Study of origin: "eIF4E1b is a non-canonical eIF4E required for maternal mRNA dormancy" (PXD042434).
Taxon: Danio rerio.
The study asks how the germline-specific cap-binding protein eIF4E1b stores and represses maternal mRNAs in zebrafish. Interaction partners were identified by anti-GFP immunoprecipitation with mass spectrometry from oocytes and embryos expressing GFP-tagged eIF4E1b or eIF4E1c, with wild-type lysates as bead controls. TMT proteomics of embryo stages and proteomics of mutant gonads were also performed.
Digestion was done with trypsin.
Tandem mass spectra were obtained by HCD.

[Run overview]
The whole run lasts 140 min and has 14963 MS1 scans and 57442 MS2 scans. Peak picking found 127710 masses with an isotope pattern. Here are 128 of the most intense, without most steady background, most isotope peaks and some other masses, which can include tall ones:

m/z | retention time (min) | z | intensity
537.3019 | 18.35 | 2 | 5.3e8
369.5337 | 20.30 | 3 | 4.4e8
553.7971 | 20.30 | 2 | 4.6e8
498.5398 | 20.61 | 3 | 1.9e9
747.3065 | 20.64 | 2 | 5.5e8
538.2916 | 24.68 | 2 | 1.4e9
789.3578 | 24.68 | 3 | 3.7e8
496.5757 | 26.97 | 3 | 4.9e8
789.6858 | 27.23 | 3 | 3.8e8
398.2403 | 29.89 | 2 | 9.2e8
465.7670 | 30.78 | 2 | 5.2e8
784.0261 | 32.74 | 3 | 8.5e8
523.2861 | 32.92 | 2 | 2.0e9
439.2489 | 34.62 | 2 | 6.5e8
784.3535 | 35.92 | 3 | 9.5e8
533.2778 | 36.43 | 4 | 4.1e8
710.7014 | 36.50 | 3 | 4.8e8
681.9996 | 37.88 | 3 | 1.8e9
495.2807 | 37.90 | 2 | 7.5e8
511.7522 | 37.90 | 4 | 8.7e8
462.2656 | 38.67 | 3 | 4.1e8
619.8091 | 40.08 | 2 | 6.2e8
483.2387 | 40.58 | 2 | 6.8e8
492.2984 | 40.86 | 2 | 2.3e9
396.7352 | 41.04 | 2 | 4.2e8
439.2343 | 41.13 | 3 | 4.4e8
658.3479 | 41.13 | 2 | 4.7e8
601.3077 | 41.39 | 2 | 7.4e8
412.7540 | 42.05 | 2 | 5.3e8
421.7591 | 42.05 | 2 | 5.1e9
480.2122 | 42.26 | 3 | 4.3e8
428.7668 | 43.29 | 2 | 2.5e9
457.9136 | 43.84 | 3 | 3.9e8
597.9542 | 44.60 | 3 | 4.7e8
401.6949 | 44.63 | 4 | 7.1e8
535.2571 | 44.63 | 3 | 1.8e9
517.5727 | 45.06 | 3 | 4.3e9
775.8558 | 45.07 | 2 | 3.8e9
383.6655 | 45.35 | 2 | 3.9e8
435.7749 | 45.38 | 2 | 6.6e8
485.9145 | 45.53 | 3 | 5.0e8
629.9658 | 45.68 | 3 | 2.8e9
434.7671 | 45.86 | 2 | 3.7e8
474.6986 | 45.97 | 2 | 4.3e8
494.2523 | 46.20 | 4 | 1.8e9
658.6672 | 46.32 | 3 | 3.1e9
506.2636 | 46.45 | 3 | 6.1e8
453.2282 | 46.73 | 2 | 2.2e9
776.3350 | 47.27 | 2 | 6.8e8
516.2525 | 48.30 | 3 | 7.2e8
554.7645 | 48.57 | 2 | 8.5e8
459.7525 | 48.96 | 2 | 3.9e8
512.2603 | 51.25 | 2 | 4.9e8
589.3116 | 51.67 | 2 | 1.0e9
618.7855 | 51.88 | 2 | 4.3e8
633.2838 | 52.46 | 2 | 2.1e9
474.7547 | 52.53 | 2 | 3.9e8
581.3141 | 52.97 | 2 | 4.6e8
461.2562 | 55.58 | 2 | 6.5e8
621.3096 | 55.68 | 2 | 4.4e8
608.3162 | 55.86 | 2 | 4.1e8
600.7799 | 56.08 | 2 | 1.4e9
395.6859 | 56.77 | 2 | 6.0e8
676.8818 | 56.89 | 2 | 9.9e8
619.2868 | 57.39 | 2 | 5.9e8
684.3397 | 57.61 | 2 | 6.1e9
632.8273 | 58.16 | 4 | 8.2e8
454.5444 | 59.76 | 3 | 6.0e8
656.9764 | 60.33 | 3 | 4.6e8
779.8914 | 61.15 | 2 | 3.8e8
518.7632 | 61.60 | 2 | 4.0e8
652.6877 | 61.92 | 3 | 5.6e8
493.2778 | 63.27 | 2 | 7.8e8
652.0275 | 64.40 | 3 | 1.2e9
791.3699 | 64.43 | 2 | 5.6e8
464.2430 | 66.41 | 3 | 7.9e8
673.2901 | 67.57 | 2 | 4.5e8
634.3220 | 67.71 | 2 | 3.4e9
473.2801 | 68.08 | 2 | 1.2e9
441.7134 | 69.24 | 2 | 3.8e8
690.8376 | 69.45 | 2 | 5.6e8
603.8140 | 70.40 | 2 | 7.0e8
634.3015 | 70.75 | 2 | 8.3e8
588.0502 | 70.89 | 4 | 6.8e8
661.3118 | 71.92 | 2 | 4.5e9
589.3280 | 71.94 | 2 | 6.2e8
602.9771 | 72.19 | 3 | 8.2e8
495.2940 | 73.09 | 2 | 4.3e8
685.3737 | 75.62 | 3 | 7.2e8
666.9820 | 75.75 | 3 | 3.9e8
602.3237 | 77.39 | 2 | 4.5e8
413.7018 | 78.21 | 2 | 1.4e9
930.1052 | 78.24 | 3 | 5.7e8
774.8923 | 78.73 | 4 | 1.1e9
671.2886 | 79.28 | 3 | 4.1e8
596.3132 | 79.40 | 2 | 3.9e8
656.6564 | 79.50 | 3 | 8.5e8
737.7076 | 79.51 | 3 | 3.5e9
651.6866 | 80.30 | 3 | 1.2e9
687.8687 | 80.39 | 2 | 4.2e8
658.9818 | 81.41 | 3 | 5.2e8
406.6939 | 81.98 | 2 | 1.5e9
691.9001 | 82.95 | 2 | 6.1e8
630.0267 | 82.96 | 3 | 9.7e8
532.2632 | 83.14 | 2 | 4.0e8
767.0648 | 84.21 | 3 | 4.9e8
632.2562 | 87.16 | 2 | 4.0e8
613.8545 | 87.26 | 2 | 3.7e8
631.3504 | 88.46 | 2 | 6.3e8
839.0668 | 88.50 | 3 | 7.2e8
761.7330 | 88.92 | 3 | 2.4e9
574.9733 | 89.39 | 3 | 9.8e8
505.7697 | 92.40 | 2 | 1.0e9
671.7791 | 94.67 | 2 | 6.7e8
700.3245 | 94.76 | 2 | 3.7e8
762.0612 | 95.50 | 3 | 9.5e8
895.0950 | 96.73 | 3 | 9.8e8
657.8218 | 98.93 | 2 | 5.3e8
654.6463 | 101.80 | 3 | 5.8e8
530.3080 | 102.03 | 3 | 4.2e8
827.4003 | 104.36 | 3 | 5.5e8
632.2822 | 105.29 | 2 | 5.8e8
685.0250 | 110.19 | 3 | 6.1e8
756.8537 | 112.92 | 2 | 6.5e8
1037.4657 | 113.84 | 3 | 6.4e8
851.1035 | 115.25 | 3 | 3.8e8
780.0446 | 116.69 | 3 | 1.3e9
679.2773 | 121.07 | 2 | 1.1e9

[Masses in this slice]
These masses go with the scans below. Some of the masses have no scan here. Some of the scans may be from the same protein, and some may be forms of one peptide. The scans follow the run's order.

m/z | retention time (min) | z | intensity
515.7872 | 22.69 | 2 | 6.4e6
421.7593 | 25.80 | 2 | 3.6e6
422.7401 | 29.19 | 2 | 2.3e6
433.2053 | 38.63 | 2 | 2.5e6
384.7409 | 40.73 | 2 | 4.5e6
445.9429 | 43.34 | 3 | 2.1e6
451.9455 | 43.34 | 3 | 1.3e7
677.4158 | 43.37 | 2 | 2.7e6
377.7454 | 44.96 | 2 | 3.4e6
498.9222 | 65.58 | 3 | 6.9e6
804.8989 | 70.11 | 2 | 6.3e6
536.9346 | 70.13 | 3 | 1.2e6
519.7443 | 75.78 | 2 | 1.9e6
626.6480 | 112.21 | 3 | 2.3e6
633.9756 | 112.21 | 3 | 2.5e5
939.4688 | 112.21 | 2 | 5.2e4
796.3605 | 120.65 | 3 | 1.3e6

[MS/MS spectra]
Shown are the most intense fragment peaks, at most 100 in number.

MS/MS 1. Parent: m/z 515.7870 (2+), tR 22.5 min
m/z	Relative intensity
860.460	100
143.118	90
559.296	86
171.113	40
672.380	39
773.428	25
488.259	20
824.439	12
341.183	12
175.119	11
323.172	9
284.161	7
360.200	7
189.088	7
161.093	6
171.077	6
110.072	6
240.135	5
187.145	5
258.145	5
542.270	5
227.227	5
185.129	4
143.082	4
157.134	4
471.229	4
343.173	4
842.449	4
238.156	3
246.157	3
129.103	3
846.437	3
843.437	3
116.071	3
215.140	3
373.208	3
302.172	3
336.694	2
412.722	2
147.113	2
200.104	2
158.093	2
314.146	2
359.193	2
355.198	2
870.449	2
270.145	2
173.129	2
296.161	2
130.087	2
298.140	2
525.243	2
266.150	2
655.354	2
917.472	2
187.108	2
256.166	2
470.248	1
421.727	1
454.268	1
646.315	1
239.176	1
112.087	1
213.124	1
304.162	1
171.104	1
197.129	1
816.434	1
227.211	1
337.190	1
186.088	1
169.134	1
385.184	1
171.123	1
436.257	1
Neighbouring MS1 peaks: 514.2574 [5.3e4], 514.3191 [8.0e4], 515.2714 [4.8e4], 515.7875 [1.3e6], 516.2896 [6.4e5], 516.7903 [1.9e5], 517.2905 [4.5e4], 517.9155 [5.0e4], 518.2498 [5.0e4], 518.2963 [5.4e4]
Top hit: AVSTIAQNAR
Estimated confidence: very strong
Protein: NADH-ubiquinone oxidoreductase 75 kDa subunit, mitochondrial (ndufs1, Q5RKM2)
Peak assignments:
mz,ion
860.460,y(8)
143.118,a(2)
559.296,y(5)
171.113,b(2)
672.380,y(6)
773.428,y(7)
488.259,y(4)
341.183,b(4)-H2O
175.119,y(1)
284.161,internal STI-H2O
360.200,y(3)
189.088,internal ST
161.093,internal ST-CO
171.077,internal ST-H2O
240.135,b(3)-H2O
187.145,internal TI-CO
258.145,b(3)
542.270,y(5)-NH3
185.129,internal IA
157.134,internal IA-CO
471.229,y(4)-NH3
343.173,y(3)-NH3
842.449,y(8)-H2O
246.157,y(2)
843.437,y(8)-NH3
215.140,internal TI
373.208,internal STIA
302.172,internal STI
336.694,y(6)++
200.104,internal AQ
158.093,y(1)-NH3
314.146,internal AQN
359.193,b(4)
655.354,y(6)-NH3
187.108,internal VS
470.248,y(4)-H2O
421.727,y(8)-H2O++
454.268,b(5)-H2O
112.087,Imm-R-NH3
197.129,internal TI-H2O
186.088,internal NA
385.184,internal AQNA

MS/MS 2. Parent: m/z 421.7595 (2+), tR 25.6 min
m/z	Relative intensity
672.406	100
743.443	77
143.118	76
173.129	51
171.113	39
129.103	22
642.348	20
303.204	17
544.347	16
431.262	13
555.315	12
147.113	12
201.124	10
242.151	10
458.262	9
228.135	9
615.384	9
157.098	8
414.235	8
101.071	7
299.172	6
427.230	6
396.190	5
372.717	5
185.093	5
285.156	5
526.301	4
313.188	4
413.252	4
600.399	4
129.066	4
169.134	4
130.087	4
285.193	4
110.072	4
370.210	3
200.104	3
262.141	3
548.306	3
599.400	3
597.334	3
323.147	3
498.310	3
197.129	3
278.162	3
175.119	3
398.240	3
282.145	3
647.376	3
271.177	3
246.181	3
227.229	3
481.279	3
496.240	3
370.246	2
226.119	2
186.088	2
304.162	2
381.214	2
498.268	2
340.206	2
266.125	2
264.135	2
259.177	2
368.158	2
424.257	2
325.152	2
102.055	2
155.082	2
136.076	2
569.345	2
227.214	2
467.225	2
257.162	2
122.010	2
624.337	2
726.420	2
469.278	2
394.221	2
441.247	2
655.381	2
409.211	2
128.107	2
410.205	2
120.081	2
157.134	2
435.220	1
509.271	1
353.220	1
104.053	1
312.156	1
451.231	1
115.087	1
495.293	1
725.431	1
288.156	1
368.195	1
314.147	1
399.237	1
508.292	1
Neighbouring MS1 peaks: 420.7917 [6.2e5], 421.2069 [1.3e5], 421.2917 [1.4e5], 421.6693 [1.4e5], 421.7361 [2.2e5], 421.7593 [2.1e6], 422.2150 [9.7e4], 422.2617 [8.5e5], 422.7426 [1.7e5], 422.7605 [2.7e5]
Top hit: VAGALQGVK
Estimated confidence: very strong
Protein: NADH-ubiquinone oxidoreductase 75 kDa subunit, mitochondrial (ndufs1, Q5RKM2)
Peak assignments:
mz,ion
672.406,y(7)
743.443,y(8)
143.118,a(2)
171.113,b(2)
129.103,y(1)-H2O
303.204,y(3)
544.347,y(5)
431.262,y(4)
147.113,y(1)
242.151,internal LQ
228.135,b(3)
615.384,y(6)
157.098,internal GV
414.235,y(4)-NH3
101.071,Imm-Q
299.172,b(4)
285.156,internal QGV
313.188,internal ALQ
413.252,y(4)-H2O
129.066,internal AG
130.087,y(1)-NH3
285.193,y(3)-H2O
370.210,internal GALQ
200.104,internal AGA
597.334,b(7)
398.240,internal LQGV
271.177,a(4)
246.181,y(2)
186.088,internal QG
569.345,a(7)
726.420,y(8)-NH3
655.381,y(7)-NH3

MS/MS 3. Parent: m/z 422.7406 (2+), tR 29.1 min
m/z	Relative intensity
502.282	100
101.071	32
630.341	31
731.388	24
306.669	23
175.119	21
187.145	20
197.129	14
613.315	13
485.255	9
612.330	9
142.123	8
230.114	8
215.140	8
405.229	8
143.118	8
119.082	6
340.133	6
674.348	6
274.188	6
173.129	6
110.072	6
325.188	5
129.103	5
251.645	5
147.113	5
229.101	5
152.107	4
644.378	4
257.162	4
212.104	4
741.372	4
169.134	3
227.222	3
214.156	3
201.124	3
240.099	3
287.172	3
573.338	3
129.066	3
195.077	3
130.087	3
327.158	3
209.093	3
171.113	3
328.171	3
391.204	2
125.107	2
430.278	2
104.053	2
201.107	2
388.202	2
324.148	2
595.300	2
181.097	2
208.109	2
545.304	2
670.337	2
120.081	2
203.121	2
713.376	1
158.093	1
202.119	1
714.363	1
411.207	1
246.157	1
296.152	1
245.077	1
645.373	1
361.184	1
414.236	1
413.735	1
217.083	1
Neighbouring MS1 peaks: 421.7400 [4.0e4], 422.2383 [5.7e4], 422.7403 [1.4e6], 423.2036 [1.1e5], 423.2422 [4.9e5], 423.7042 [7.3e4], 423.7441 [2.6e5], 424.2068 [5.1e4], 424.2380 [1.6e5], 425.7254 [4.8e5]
Top hit: LTQPMVR
Estimated confidence: very strong
Protein: NADH-ubiquinone oxidoreductase 75 kDa subunit, mitochondrial (ndufs1, Q5RKM2)
Peak assignments:
mz,ion
502.282,y(4)
101.071,Imm-Q
630.341,y(5)
731.388,y(6)
175.119,y(1)
187.145,a(2)
197.129,b(2)-H2O
613.315,y(5)-NH3
485.255,y(4)-NH3
230.114,internal TQ
215.140,b(2)
405.229,y(3)
274.188,y(2)
325.188,b(3)-H2O
251.645,y(4)++
229.101,internal PM
257.162,y(2)-NH3
212.104,internal TQ-H2O
328.171,internal PMV
104.053,Imm-M
201.107,internal PM-CO
388.202,y(3)-NH3
713.376,y(6)-H2O
158.093,y(1)-NH3
202.119,internal TQ-CO
714.363,y(6)-NH3
414.236,p-H2O++ iso1
413.735,p-H2O++

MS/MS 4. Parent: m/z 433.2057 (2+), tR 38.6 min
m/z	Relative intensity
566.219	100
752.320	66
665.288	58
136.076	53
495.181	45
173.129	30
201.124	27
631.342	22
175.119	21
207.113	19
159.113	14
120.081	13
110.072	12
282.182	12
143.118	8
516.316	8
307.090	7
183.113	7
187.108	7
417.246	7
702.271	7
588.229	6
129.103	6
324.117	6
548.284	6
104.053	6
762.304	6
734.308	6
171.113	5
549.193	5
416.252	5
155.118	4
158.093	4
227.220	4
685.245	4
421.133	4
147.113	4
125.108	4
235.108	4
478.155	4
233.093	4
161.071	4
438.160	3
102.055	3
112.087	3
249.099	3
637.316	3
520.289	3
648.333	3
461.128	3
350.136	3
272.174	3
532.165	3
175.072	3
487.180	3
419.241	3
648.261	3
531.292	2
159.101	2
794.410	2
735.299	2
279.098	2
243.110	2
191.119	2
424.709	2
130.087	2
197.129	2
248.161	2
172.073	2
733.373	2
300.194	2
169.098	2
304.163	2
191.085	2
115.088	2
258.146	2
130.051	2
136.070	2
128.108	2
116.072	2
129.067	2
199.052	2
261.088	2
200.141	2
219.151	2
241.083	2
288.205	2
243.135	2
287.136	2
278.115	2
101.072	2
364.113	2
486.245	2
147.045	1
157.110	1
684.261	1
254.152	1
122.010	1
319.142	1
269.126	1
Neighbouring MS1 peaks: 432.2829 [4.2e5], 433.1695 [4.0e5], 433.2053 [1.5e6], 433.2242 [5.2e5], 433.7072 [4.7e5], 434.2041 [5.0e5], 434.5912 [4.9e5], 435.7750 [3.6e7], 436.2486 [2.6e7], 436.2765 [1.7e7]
Top hit: LSVAGNC[+45.9877]R
Estimated confidence: strong
Protein: NADH-ubiquinone oxidoreductase 75 kDa subunit, mitochondrial (ndufs1, Q5RKM2)
Peak assignments:
mz,ion
566.219,y(5)
752.320,y(7)
665.288,y(6)
495.181,y(4)
173.129,a(2)
201.124,b(2)
175.119,y(1)
159.113,internal SV-CO
282.182,b(3)-H2O
143.118,internal VA-CO
307.090,y(2)-NH3
183.113,b(2)-H2O
187.108,internal SV
324.117,y(2)
734.308,y(7)-H2O
171.113,internal VA
549.193,y(5)-NH3
158.093,y(1)-NH3
421.133,y(3)-NH3
478.155,y(4)-NH3
438.160,y(3)
112.087,Imm-R-NH3
648.261,y(6)-NH3
735.299,y(7)-NH3
243.110,internal AGN
172.073,internal GN
300.194,b(3)
169.098,internal SV-H2O
258.146,internal SVA
129.067,internal AG
101.072,internal AG-CO
157.110,y(1)-H2O

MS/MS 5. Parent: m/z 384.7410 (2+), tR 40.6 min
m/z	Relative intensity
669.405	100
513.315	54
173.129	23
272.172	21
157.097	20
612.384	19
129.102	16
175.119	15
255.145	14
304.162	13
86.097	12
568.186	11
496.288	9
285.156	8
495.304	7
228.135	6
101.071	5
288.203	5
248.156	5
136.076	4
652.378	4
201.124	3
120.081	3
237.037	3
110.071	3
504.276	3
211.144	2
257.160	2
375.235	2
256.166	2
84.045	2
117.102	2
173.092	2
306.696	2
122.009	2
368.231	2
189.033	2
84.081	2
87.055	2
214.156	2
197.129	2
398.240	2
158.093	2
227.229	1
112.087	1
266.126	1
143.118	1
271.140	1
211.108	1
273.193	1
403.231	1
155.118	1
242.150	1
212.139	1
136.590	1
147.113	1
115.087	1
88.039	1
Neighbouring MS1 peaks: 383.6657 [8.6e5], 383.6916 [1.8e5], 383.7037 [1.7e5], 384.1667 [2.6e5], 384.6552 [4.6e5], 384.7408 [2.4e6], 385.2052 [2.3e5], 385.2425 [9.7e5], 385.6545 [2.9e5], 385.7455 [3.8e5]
Top hit: VGVQIPR
Estimated confidence: strong
Protein: NADH-ubiquinone oxidoreductase 75 kDa subunit, mitochondrial (ndufs1, Q5RKM2)
Peak assignments:
mz,ion
669.405,y(6)
513.315,y(4)
272.172,y(2)
157.097,b(2)
612.384,y(5)
129.102,a(2)
175.119,y(1)
255.145,y(2)-NH3
86.097,Imm-L/I
496.288,y(4)-NH3
285.156,internal GVQ
495.304,y(4)-H2O
228.135,internal VQ
101.071,Imm-Q
652.378,y(6)-NH3
211.144,internal IP
257.160,y(4)++
256.166,b(3)
84.045,Imm-Q-NH3
306.696,y(5)++
368.231,y(3)-NH3
214.156,internal QI-CO
398.240,internal GVQI
158.093,y(1)-NH3
112.087,Imm-R-NH3
242.150,internal QI

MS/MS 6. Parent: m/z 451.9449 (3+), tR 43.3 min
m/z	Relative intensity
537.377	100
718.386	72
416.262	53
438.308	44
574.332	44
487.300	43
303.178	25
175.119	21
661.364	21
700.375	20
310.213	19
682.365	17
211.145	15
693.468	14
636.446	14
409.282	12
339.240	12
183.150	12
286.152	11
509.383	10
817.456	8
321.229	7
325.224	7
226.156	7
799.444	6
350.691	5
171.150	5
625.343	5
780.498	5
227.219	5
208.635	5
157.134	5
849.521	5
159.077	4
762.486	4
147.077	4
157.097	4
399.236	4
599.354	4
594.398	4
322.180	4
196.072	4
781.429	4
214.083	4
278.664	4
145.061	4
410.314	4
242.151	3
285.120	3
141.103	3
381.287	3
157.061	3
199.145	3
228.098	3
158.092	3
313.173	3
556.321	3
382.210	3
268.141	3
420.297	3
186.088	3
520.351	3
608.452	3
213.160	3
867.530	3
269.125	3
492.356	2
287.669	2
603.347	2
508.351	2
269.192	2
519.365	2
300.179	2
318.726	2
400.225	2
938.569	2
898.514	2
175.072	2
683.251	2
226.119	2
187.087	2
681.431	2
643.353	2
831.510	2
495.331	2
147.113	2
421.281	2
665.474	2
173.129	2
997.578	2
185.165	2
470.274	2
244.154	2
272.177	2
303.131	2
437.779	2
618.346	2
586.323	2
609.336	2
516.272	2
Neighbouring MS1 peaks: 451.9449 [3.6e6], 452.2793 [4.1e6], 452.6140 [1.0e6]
Top hit: KPIVVVGSSALQR
Estimated confidence: very strong
Protein: NADH-ubiquinone oxidoreductase 75 kDa subunit, mitochondrial (ndufs1, Q5RKM2)
Peak assignments:
mz,ion
537.377,b(5)
718.386,y(7)
416.262,y(3)
438.308,b(4)
574.332,y(5)
487.300,y(4)
303.178,y(2)
175.119,y(1)
661.364,y(6)
700.375,y(7)-H2O
310.213,b(6)-NH3++
211.145,b(4)-NH3++
693.468,b(7)
636.446,b(6)
409.282,internal PIVV
339.240,b(3)
286.152,y(2)-NH3
509.383,a(5)
817.456,y(8)
321.229,b(3)-H2O
226.156,b(2)
799.444,y(8)-H2O
350.691,y(7)-H2O++
171.150,internal VV-CO
780.498,b(8)
208.635,y(3)++
849.521,b(9)-H2O
159.077,internal SA
762.486,b(8)-H2O
147.077,internal SS-CO
157.097,internal VG
399.236,y(3)-NH3
322.180,y(6)-H2O++
278.664,y(5)-H2O++
145.061,internal GS
410.314,a(4)
242.151,internal LQ
157.061,internal SS-H2O
199.145,internal VV
158.092,y(1)-NH3
556.321,y(5)-H2O
420.297,b(4)-H2O
520.351,b(5)-NH3
608.452,a(6)
213.160,internal IV
867.530,b(9)
287.669,y(5)++
508.351,internal PIVVV
269.192,b(5)++
519.365,b(5)-H2O
318.726,b(6)++
400.225,y(8)-H2O++
938.569,b(10)
898.514,y(9)-H2O
175.072,internal SS
643.353,y(6)-H2O
421.281,b(4)-NH3
665.474,a(7)
997.578,y(10)-H2O
185.165,internal IV-CO
470.274,y(4)-NH3
244.154,y(4)++
303.131,internal GSSA

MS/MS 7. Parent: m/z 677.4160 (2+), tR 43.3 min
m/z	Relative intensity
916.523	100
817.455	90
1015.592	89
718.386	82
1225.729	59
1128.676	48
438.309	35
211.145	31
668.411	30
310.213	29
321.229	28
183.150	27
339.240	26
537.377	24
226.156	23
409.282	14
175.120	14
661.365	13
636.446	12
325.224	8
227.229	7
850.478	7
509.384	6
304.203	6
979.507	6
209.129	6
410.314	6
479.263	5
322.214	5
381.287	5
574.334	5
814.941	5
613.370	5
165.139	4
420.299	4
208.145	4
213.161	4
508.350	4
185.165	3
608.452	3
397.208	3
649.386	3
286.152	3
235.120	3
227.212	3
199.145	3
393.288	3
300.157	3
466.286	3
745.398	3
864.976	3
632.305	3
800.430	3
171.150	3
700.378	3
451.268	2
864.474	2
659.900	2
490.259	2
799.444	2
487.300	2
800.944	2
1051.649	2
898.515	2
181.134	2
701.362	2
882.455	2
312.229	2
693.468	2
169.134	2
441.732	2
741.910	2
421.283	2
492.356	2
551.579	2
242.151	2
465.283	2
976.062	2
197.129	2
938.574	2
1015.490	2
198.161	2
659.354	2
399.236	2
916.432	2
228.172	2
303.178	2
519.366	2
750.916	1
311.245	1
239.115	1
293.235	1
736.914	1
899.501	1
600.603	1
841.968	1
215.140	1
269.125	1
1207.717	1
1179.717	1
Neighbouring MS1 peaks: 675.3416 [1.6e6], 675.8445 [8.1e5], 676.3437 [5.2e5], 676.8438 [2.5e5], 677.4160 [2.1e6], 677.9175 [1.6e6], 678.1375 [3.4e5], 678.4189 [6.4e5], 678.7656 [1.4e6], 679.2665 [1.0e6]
Same neutral mass as scan 6, in a different charge state and at about the same time. The peaks in common include scan 6's b(10), y(1), y(2), y(4), y(5), y(6), y(7) and y(8).
Top hit: KPIVVVGSSALQR
Estimated confidence: very strong
Protein: NADH-ubiquinone oxidoreductase 75 kDa subunit, mitochondrial (ndufs1, Q5RKM2)
Peak assignments:
mz,ion
916.523,y(9)
817.455,y(8)
1015.592,y(10)
718.386,y(7)
1225.729,y(12)
1128.676,y(11)
438.309,b(4)
211.145,internal PI
668.411,p-H2O++
310.213,b(6)-NH3++
321.229,b(3)-H2O
183.150,internal PI-CO
339.240,b(3)
537.377,b(5)
226.156,b(2)
409.282,internal PIVV
175.120,y(1)
661.365,y(6)
636.446,b(6)
509.384,a(5)
209.129,b(2)-NH3
410.314,a(4)
322.214,b(3)-NH3
574.334,y(5)
613.370,y(12)++
420.299,b(4)-H2O
208.145,b(2)-H2O
213.161,internal IV
508.350,internal PIVVV
185.165,internal IV-CO
608.452,a(6)
286.152,y(2)-NH3
199.145,internal VV
800.430,y(8)-NH3
171.150,internal VV-CO
700.378,y(7)-H2O
799.444,y(8)-H2O
487.300,y(4)
1051.649,b(11)
898.515,y(9)-H2O
701.362,y(7)-NH3
312.229,internal IVV
693.468,b(7)
421.283,b(4)-NH3
242.151,internal LQ
938.574,b(10)
198.161,a(2)
399.236,y(3)-NH3
303.178,y(2)
519.366,b(5)-H2O
311.245,a(3)
899.501,y(9)-NH3
1207.717,y(12)-H2O
1179.717,b(12)

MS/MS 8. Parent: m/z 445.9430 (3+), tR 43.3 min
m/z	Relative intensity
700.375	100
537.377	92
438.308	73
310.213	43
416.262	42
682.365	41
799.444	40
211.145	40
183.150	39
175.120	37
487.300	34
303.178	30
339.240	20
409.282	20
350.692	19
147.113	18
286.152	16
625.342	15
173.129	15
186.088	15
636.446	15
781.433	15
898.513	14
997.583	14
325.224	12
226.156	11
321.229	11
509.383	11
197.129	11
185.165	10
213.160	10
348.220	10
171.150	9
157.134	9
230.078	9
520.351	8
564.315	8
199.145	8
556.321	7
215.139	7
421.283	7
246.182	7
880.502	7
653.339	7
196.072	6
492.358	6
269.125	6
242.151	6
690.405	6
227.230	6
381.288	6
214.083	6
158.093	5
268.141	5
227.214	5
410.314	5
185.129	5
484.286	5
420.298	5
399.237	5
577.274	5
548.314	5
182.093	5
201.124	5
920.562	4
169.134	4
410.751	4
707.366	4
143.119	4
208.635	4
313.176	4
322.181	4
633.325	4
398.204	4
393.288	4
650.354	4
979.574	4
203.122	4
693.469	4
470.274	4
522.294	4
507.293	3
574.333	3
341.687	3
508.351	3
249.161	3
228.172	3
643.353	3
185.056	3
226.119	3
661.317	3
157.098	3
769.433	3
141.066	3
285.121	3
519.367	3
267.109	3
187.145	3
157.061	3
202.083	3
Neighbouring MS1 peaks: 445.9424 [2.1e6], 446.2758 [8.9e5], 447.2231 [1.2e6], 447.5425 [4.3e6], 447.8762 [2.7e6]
Relative to scan 6, the neutral mass is about 18.01 Da lighter. Shared peaks include that scan's b(6), b(7), y(1), y(2), y(3), y(3)++, y(4) and y(5). Shifted by that mass: scan 6's b(10) to 920.562, y(6) to 643.353, y(7) to 700.375, y(8) to 799.444.
Top hit: KPIVVVGS(-h2o)SALQR
Estimated confidence: moderate
Could also be: KPIVVVGSS(-h2o)ALQR, very weak
Protein: NADH-ubiquinone oxidoreductase 75 kDa subunit, mitochondrial (ndufs1, Q5RKM2)
Peak assignments (best match):
mz,ion
700.375,y(7)
537.377,b(5)
438.308,b(4)
310.213,b(6)-NH3++
416.262,y(3)
682.365,y(7)-H2O
799.444,y(8)
211.145,b(4)-NH3++
175.120,y(1)
487.300,y(4)
303.178,y(2)
339.240,b(3)
409.282,internal PIVV
350.692,y(7)++
286.152,y(2)-NH3
625.342,y(6)-H2O
636.446,b(6)
781.433,y(8)-H2O
898.513,y(9)
997.583,y(10)
226.156,b(2)
321.229,b(3)-H2O
509.383,a(5)
185.165,internal IV-CO
213.160,internal IV
171.150,internal VV-CO
157.134,internal AL-CO
520.351,b(5)-NH3
199.145,internal VV
556.321,y(5)-H2O
421.283,b(4)-NH3
880.502,y(9)-H2O
196.072,internal GS(-h2o)S-H2O
242.151,internal LQ
214.083,internal GS(-h2o)S
158.093,y(1)-NH3
410.314,a(4)
185.129,internal AL
420.298,b(4)-H2O
399.237,y(3)-NH3
920.562,b(10)
208.635,y(3)++
313.176,y(6)-H2O++
322.181,y(6)++
979.574,y(10)-H2O
693.469,b(7)
470.274,y(4)-NH3
574.333,y(5)
341.687,y(7)-H2O++
508.351,internal PIVVV
643.353,y(6)
226.119,internal VGS(-h2o)
157.098,internal VG
285.121,internal GS(-h2o)SA
519.367,b(5)-H2O
157.061,internal S(-h2o)S

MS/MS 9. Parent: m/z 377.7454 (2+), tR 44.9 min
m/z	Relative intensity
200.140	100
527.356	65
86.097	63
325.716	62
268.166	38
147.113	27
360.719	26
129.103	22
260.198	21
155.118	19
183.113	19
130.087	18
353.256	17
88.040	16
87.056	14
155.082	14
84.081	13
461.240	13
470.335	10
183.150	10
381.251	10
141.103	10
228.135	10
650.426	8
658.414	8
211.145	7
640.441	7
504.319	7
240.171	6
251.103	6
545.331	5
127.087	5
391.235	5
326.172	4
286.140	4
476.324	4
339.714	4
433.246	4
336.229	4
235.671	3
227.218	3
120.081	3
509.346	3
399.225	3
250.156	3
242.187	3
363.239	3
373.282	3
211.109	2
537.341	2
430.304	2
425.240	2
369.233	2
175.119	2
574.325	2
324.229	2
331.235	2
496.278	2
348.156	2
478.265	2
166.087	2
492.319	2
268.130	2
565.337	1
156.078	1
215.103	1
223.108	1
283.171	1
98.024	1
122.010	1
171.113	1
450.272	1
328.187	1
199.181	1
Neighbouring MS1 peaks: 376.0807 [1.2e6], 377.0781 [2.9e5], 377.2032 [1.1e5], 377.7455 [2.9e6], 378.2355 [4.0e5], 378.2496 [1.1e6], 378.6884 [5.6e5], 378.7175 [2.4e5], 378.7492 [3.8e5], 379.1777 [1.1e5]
Top hit: NIGPLIK
Estimated confidence: very strong
Protein: NADH-ubiquinone oxidoreductase 75 kDa subunit, mitochondrial (ndufs1, Q5RKM2)
Peak assignments:
mz,ion
200.140,a(2)
527.356,y(5)
86.097,Imm-L/I
268.166,internal IGP
147.113,y(1)
129.103,y(1)-H2O
260.198,y(2)
130.087,y(1)-NH3
87.056,a(1)
155.082,internal GP
84.081,Imm-K-NH3
470.335,y(4)
183.150,internal PL-CO
381.251,internal IGPL
228.135,b(2)
211.145,internal PL
640.441,y(6)
127.087,internal GP-CO
235.671,y(4)++
242.187,y(2)-H2O
373.282,y(3)
211.109,b(2)-NH3
369.233,p-NH3++
324.229,internal PLI
478.265,b(5)-NH3
268.130,b(3)-NH3
171.113,internal IG

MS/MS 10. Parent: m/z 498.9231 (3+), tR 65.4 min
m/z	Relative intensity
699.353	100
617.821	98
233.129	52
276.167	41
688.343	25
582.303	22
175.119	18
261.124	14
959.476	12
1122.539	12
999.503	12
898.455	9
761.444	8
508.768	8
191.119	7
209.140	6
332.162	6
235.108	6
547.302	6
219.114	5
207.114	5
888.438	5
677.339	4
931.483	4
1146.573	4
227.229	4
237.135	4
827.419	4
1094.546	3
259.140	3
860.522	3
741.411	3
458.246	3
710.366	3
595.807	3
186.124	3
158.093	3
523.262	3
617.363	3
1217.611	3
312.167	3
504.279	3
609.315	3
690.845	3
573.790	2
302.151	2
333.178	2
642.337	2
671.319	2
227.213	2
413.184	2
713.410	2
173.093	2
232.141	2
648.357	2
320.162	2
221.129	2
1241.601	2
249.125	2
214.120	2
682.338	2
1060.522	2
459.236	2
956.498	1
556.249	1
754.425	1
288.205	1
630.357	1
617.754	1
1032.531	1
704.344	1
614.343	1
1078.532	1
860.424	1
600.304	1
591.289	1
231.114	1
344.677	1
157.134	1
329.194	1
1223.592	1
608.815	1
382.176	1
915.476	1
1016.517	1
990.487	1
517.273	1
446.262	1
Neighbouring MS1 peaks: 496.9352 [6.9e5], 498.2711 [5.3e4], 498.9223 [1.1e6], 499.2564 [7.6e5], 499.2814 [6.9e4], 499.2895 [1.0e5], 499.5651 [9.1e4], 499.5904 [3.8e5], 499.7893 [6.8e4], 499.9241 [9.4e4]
Top hit: PYAFTARPWETR
Estimated confidence: very strong
Protein: NADH-ubiquinone oxidoreductase 75 kDa subunit, mitochondrial (ndufs1, Q5RKM2)
Peak assignments:
mz,ion
699.353,y(11)++
617.821,y(10)++
233.129,a(2)
276.167,y(2)
688.343,y(5)
582.303,y(9)++
175.119,y(1)
261.124,b(2)
999.503,y(8)-NH3
898.455,y(7)-NH3
508.768,y(8)++
191.119,internal AF-CO
332.162,b(3)
235.108,internal YA
219.114,internal AF
207.114,internal YA-CO
1146.573,y(9)-NH3
827.419,y(6)-NH3
259.140,y(2)-NH3
458.246,y(7)++
158.093,y(1)-NH3
1217.611,y(10)-NH3
690.845,y(11)-NH3++
573.790,y(9)-NH3++
302.151,internal AFT-H2O
671.319,y(5)-NH3
413.184,internal PWE
173.093,internal TA
320.162,internal AFT
221.129,internal FT-CO
249.125,internal FT
591.289,y(4)
231.114,internal FT-H2O
344.677,y(5)++
329.194,internal TAR
608.815,y(10)-H2O++
382.176,internal YAF
915.476,y(7)

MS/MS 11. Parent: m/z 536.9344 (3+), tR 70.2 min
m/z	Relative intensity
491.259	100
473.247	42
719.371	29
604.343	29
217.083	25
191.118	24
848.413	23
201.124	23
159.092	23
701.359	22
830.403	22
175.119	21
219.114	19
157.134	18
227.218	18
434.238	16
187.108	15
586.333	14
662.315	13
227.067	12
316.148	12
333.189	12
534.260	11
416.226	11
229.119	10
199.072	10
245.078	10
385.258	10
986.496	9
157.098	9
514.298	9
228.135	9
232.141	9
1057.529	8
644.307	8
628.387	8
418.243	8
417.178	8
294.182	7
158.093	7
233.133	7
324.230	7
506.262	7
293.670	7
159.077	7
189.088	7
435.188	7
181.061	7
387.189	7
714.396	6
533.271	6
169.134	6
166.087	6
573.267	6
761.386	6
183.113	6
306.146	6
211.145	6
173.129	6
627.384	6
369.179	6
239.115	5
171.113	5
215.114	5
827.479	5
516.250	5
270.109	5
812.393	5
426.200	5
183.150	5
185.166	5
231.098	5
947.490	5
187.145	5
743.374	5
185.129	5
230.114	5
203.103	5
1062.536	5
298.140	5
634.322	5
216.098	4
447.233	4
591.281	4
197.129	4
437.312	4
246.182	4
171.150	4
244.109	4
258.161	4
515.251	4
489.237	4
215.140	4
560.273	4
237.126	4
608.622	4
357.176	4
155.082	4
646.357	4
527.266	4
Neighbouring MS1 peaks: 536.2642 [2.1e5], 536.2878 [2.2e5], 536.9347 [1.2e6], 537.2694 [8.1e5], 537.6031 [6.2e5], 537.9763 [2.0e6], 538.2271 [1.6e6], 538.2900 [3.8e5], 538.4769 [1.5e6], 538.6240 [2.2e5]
Top hit: FASEVAGVEDLGTTGR
Estimated confidence: very strong
Protein: NADH-ubiquinone oxidoreductase 75 kDa subunit, mitochondrial (ndufs1, Q5RKM2)
Peak assignments:
mz,ion
491.259,y(5)
473.247,y(5)-H2O
719.371,y(7)
604.343,y(6)
217.083,internal SE
191.118,a(2)
848.413,y(8)
201.124,internal EV-CO
701.359,y(7)-H2O
830.403,y(8)-H2O
175.119,y(1)
219.114,b(2)
434.238,y(4)
586.333,y(6)-H2O
662.315,b(7)
227.067,internal ED-H2O
333.189,y(3)
534.260,b(5)
416.226,y(4)-H2O
229.119,internal EV
199.072,internal SE-H2O
245.078,internal ED
986.496,y(10)-H2O
157.098,internal GV
228.135,internal VAG
232.141,y(2)
1057.529,y(11)-H2O
644.307,b(7)-H2O
417.178,b(4)-H2O
158.093,y(1)-NH3
506.262,a(5)
293.670,y(6)-H2O++
159.077,internal AS
189.088,internal SE-CO
435.188,b(4)
387.189,internal ASEV
761.386,b(8)
306.146,b(3)
171.113,internal VA
215.114,y(2)-NH3
516.250,b(5)-H2O
947.490,y(9)
743.374,b(8)-H2O
203.103,internal TT
634.322,a(7)
237.126,y(5)-H2O++
357.176,internal EVAG

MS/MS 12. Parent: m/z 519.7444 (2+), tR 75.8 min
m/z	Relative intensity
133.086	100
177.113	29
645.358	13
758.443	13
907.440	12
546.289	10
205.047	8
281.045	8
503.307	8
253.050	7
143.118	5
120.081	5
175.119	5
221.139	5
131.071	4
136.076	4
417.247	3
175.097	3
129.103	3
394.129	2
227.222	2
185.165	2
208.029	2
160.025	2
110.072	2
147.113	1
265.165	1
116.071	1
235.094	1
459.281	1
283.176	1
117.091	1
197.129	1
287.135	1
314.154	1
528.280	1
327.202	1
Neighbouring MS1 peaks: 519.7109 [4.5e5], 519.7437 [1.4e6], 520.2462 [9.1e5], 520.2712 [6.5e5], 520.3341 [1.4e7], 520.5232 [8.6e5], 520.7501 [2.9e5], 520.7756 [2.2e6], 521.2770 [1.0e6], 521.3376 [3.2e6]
Top hit: MC[+45.9877]LVEIER
Estimated confidence: strong
Protein: NADH-ubiquinone oxidoreductase 75 kDa subunit, mitochondrial (ndufs1, Q5RKM2)
Peak assignments:
mz,ion
645.358,y(5)
758.443,y(6)
907.440,y(7)
546.289,y(4)
281.045,b(2)
253.050,a(2)
175.119,y(1)
417.247,y(3)
394.129,b(3)
287.135,y(2)-NH3
528.280,y(4)-H2O

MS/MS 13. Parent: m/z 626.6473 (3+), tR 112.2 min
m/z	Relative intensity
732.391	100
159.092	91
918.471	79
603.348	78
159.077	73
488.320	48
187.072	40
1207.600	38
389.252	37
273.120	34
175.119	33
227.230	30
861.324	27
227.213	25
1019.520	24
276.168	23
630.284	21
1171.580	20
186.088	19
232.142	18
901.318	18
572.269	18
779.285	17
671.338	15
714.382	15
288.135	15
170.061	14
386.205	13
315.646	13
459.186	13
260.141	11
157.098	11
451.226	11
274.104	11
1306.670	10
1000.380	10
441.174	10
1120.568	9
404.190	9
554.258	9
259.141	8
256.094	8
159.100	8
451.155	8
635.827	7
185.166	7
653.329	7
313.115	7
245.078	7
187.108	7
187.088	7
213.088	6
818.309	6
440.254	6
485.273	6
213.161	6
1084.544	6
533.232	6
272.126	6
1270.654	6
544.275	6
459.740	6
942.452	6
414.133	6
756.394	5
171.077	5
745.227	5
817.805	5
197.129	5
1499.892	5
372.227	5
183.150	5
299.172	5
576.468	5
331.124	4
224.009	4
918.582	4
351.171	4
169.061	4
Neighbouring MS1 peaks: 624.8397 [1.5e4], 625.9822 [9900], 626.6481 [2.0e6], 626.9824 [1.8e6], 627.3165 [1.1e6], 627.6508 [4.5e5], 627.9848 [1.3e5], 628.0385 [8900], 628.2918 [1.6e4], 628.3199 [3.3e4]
Top hit: DASGQLVSTTWEDVLTR
Estimated confidence: very strong
Protein: NADH-ubiquinone oxidoreductase 75 kDa subunit, mitochondrial (ndufs1, Q5RKM2)
Peak assignments:
mz,ion
732.391,y(6)
159.092,Imm-W
918.471,y(7)
603.348,y(5)
159.077,a(2)
488.320,y(4)
187.072,b(2)
1207.600,y(10)
389.252,y(3)
273.120,internal SGQ
175.119,y(1)
1019.520,y(8)
276.168,y(2)
186.088,internal GQ
572.269,b(6)
671.338,b(7)
714.382,y(6)-H2O
288.135,internal TW
386.205,internal SGQL
459.186,b(5)
260.141,internal TW-CO
451.226,y(7)-NH3++
274.104,b(3)
1306.670,y(11)
441.174,b(5)-H2O
1120.568,y(9)
554.258,b(6)-H2O
259.141,y(2)-NH3
256.094,b(3)-H2O
185.166,internal LV-CO
653.329,b(7)-H2O
313.115,b(4)-H2O
245.078,internal ED
187.108,internal VS
213.161,internal LV
544.275,a(6)
459.740,y(7)++
942.452,b(10)-H2O
372.227,y(3)-NH3
299.172,internal GQL
331.124,b(4)
169.061,b(2)-H2O

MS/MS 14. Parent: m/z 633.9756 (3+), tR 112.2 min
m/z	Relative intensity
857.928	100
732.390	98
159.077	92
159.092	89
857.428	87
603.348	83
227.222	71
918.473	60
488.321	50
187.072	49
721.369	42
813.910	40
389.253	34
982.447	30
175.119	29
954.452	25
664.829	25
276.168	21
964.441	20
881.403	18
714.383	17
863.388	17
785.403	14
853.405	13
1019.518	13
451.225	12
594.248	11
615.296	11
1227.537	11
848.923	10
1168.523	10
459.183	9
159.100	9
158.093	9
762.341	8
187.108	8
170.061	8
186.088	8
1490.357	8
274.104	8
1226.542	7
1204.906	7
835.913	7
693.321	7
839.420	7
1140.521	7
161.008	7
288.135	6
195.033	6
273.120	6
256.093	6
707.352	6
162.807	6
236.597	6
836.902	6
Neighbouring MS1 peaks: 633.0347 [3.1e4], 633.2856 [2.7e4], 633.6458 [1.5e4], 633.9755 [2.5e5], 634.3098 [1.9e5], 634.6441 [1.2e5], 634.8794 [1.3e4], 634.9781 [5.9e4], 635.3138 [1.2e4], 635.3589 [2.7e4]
Top hit: no reliable match

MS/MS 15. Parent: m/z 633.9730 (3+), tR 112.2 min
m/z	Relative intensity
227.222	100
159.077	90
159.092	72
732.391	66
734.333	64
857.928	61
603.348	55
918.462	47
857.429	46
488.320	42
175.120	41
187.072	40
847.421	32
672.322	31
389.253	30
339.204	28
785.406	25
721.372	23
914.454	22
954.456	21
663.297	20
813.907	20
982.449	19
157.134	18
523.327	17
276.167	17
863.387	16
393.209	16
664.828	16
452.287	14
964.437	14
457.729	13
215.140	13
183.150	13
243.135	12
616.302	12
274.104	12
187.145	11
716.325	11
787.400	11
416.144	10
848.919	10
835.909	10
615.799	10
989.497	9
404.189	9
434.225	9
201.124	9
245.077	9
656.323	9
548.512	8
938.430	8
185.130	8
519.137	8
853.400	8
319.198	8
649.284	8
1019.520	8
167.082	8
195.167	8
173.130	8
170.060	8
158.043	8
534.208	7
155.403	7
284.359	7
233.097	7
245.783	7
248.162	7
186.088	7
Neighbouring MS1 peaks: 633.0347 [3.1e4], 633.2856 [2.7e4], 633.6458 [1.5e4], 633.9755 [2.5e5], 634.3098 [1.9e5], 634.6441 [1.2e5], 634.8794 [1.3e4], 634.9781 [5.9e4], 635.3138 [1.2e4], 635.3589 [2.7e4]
Top hit: unidentified

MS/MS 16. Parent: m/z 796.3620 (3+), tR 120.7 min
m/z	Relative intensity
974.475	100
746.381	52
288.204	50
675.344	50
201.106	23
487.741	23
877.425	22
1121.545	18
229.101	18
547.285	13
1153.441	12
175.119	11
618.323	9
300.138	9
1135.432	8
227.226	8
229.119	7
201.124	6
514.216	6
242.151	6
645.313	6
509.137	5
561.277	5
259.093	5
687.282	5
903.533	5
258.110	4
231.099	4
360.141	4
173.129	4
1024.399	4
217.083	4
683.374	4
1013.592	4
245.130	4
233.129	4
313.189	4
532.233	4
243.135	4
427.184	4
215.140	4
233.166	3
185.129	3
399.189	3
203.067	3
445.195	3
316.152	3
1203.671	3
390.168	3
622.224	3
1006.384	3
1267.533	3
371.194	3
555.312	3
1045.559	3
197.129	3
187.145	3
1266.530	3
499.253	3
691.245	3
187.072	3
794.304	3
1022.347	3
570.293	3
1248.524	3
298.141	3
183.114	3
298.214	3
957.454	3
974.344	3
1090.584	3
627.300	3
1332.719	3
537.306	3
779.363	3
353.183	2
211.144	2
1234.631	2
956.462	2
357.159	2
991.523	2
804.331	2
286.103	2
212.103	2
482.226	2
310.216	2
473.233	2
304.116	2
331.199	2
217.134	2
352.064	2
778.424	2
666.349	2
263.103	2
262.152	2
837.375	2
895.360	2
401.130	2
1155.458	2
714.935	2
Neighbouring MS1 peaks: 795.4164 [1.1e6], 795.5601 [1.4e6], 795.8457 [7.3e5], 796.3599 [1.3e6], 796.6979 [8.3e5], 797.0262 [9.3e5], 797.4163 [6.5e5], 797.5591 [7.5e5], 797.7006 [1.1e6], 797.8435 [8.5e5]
Top hit: LDSESLC[+45.9877]TEEIFPMAGAGSDLR
Estimated confidence: strong
Protein: NADH-ubiquinone oxidoreductase 75 kDa subunit, mitochondrial (ndufs1, Q5RKM2)
Peak assignments:
mz,ion
974.475,y(10)
746.381,y(8)
288.204,y(2)
675.344,y(7)
201.106,internal PM-CO
487.741,y(10)++
877.425,y(9)
1121.545,y(11)
229.101,internal PM
547.285,y(5)
1153.441,b(10)
175.119,y(1)
618.323,y(6)
300.138,internal PMA
1135.432,b(10)-H2O
229.119,b(2)
201.124,a(2)
514.216,b(5)-H2O
645.313,b(6)
509.137,internal C[+45.9877]TEE
561.277,y(11)++
259.093,internal EE
231.099,internal TE
360.141,internal TEE
1024.399,b(9)
217.083,internal SE
245.130,internal FP
243.135,internal EI
427.184,b(4)-H2O
215.140,internal EI-CO
203.067,internal DS
445.195,b(4)
316.152,b(3)
1006.384,b(9)-H2O
1267.533,b(11) iso1
1266.530,b(11)
794.304,b(7)
1248.524,b(11)-H2O
298.141,b(3)-H2O
957.454,y(10)-NH3
627.300,b(6)-H2O
1234.631,y(12)
956.462,y(10)-H2O
357.159,internal PMAG
286.103,internal SES-H2O
473.233,y(4)-NH3
304.116,internal SES
217.134,internal FP-CO
895.360,b(8)

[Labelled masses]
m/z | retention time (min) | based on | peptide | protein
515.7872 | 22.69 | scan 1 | AVSTIAQNAR | ndufs1
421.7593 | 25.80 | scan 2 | VAGALQGVK | ndufs1
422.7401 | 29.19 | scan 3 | LTQPMVR | ndufs1
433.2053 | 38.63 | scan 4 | LSVAGNC[+45.9877]R | ndufs1
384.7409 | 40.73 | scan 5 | VGVQIPR | ndufs1
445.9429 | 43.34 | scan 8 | KPIVVVGS(-h2o)SALQR (site uncertain) | ndufs1
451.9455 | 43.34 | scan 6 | KPIVVVGSSALQR | ndufs1
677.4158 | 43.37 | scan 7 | KPIVVVGSSALQR | ndufs1
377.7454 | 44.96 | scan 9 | NIGPLIK | ndufs1
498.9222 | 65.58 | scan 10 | PYAFTARPWETR | ndufs1
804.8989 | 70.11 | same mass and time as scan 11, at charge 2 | FASEVAGVEDLGTTGR | ndufs1
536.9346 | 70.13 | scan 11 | FASEVAGVEDLGTTGR | ndufs1
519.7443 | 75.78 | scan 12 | MC[+45.9877]LVEIER | ndufs1
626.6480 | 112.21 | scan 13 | DASGQLVSTTWEDVLTR | ndufs1
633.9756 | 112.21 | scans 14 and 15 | no label | -
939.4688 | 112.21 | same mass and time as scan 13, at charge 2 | DASGQLVSTTWEDVLTR | ndufs1
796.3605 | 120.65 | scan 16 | LDSESLC[+45.9877]TEEIFPMAGAGSDLR | ndufs1

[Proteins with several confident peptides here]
- Scans 1, 2, 3, 4, 5, 6, 7, 8, 9, 10, 11, 12, 13 and 16: 12 peptides of NADH-ubiquinone oxidoreductase 75 kDa subunit, mitochondrial (ndufs1, Q5RKM2). These scans cover residues 60-66, 73-88, 168-174, 189-204, 239-250, 306-338, 365-386, 475-487 and 496-505 of its 731 residues.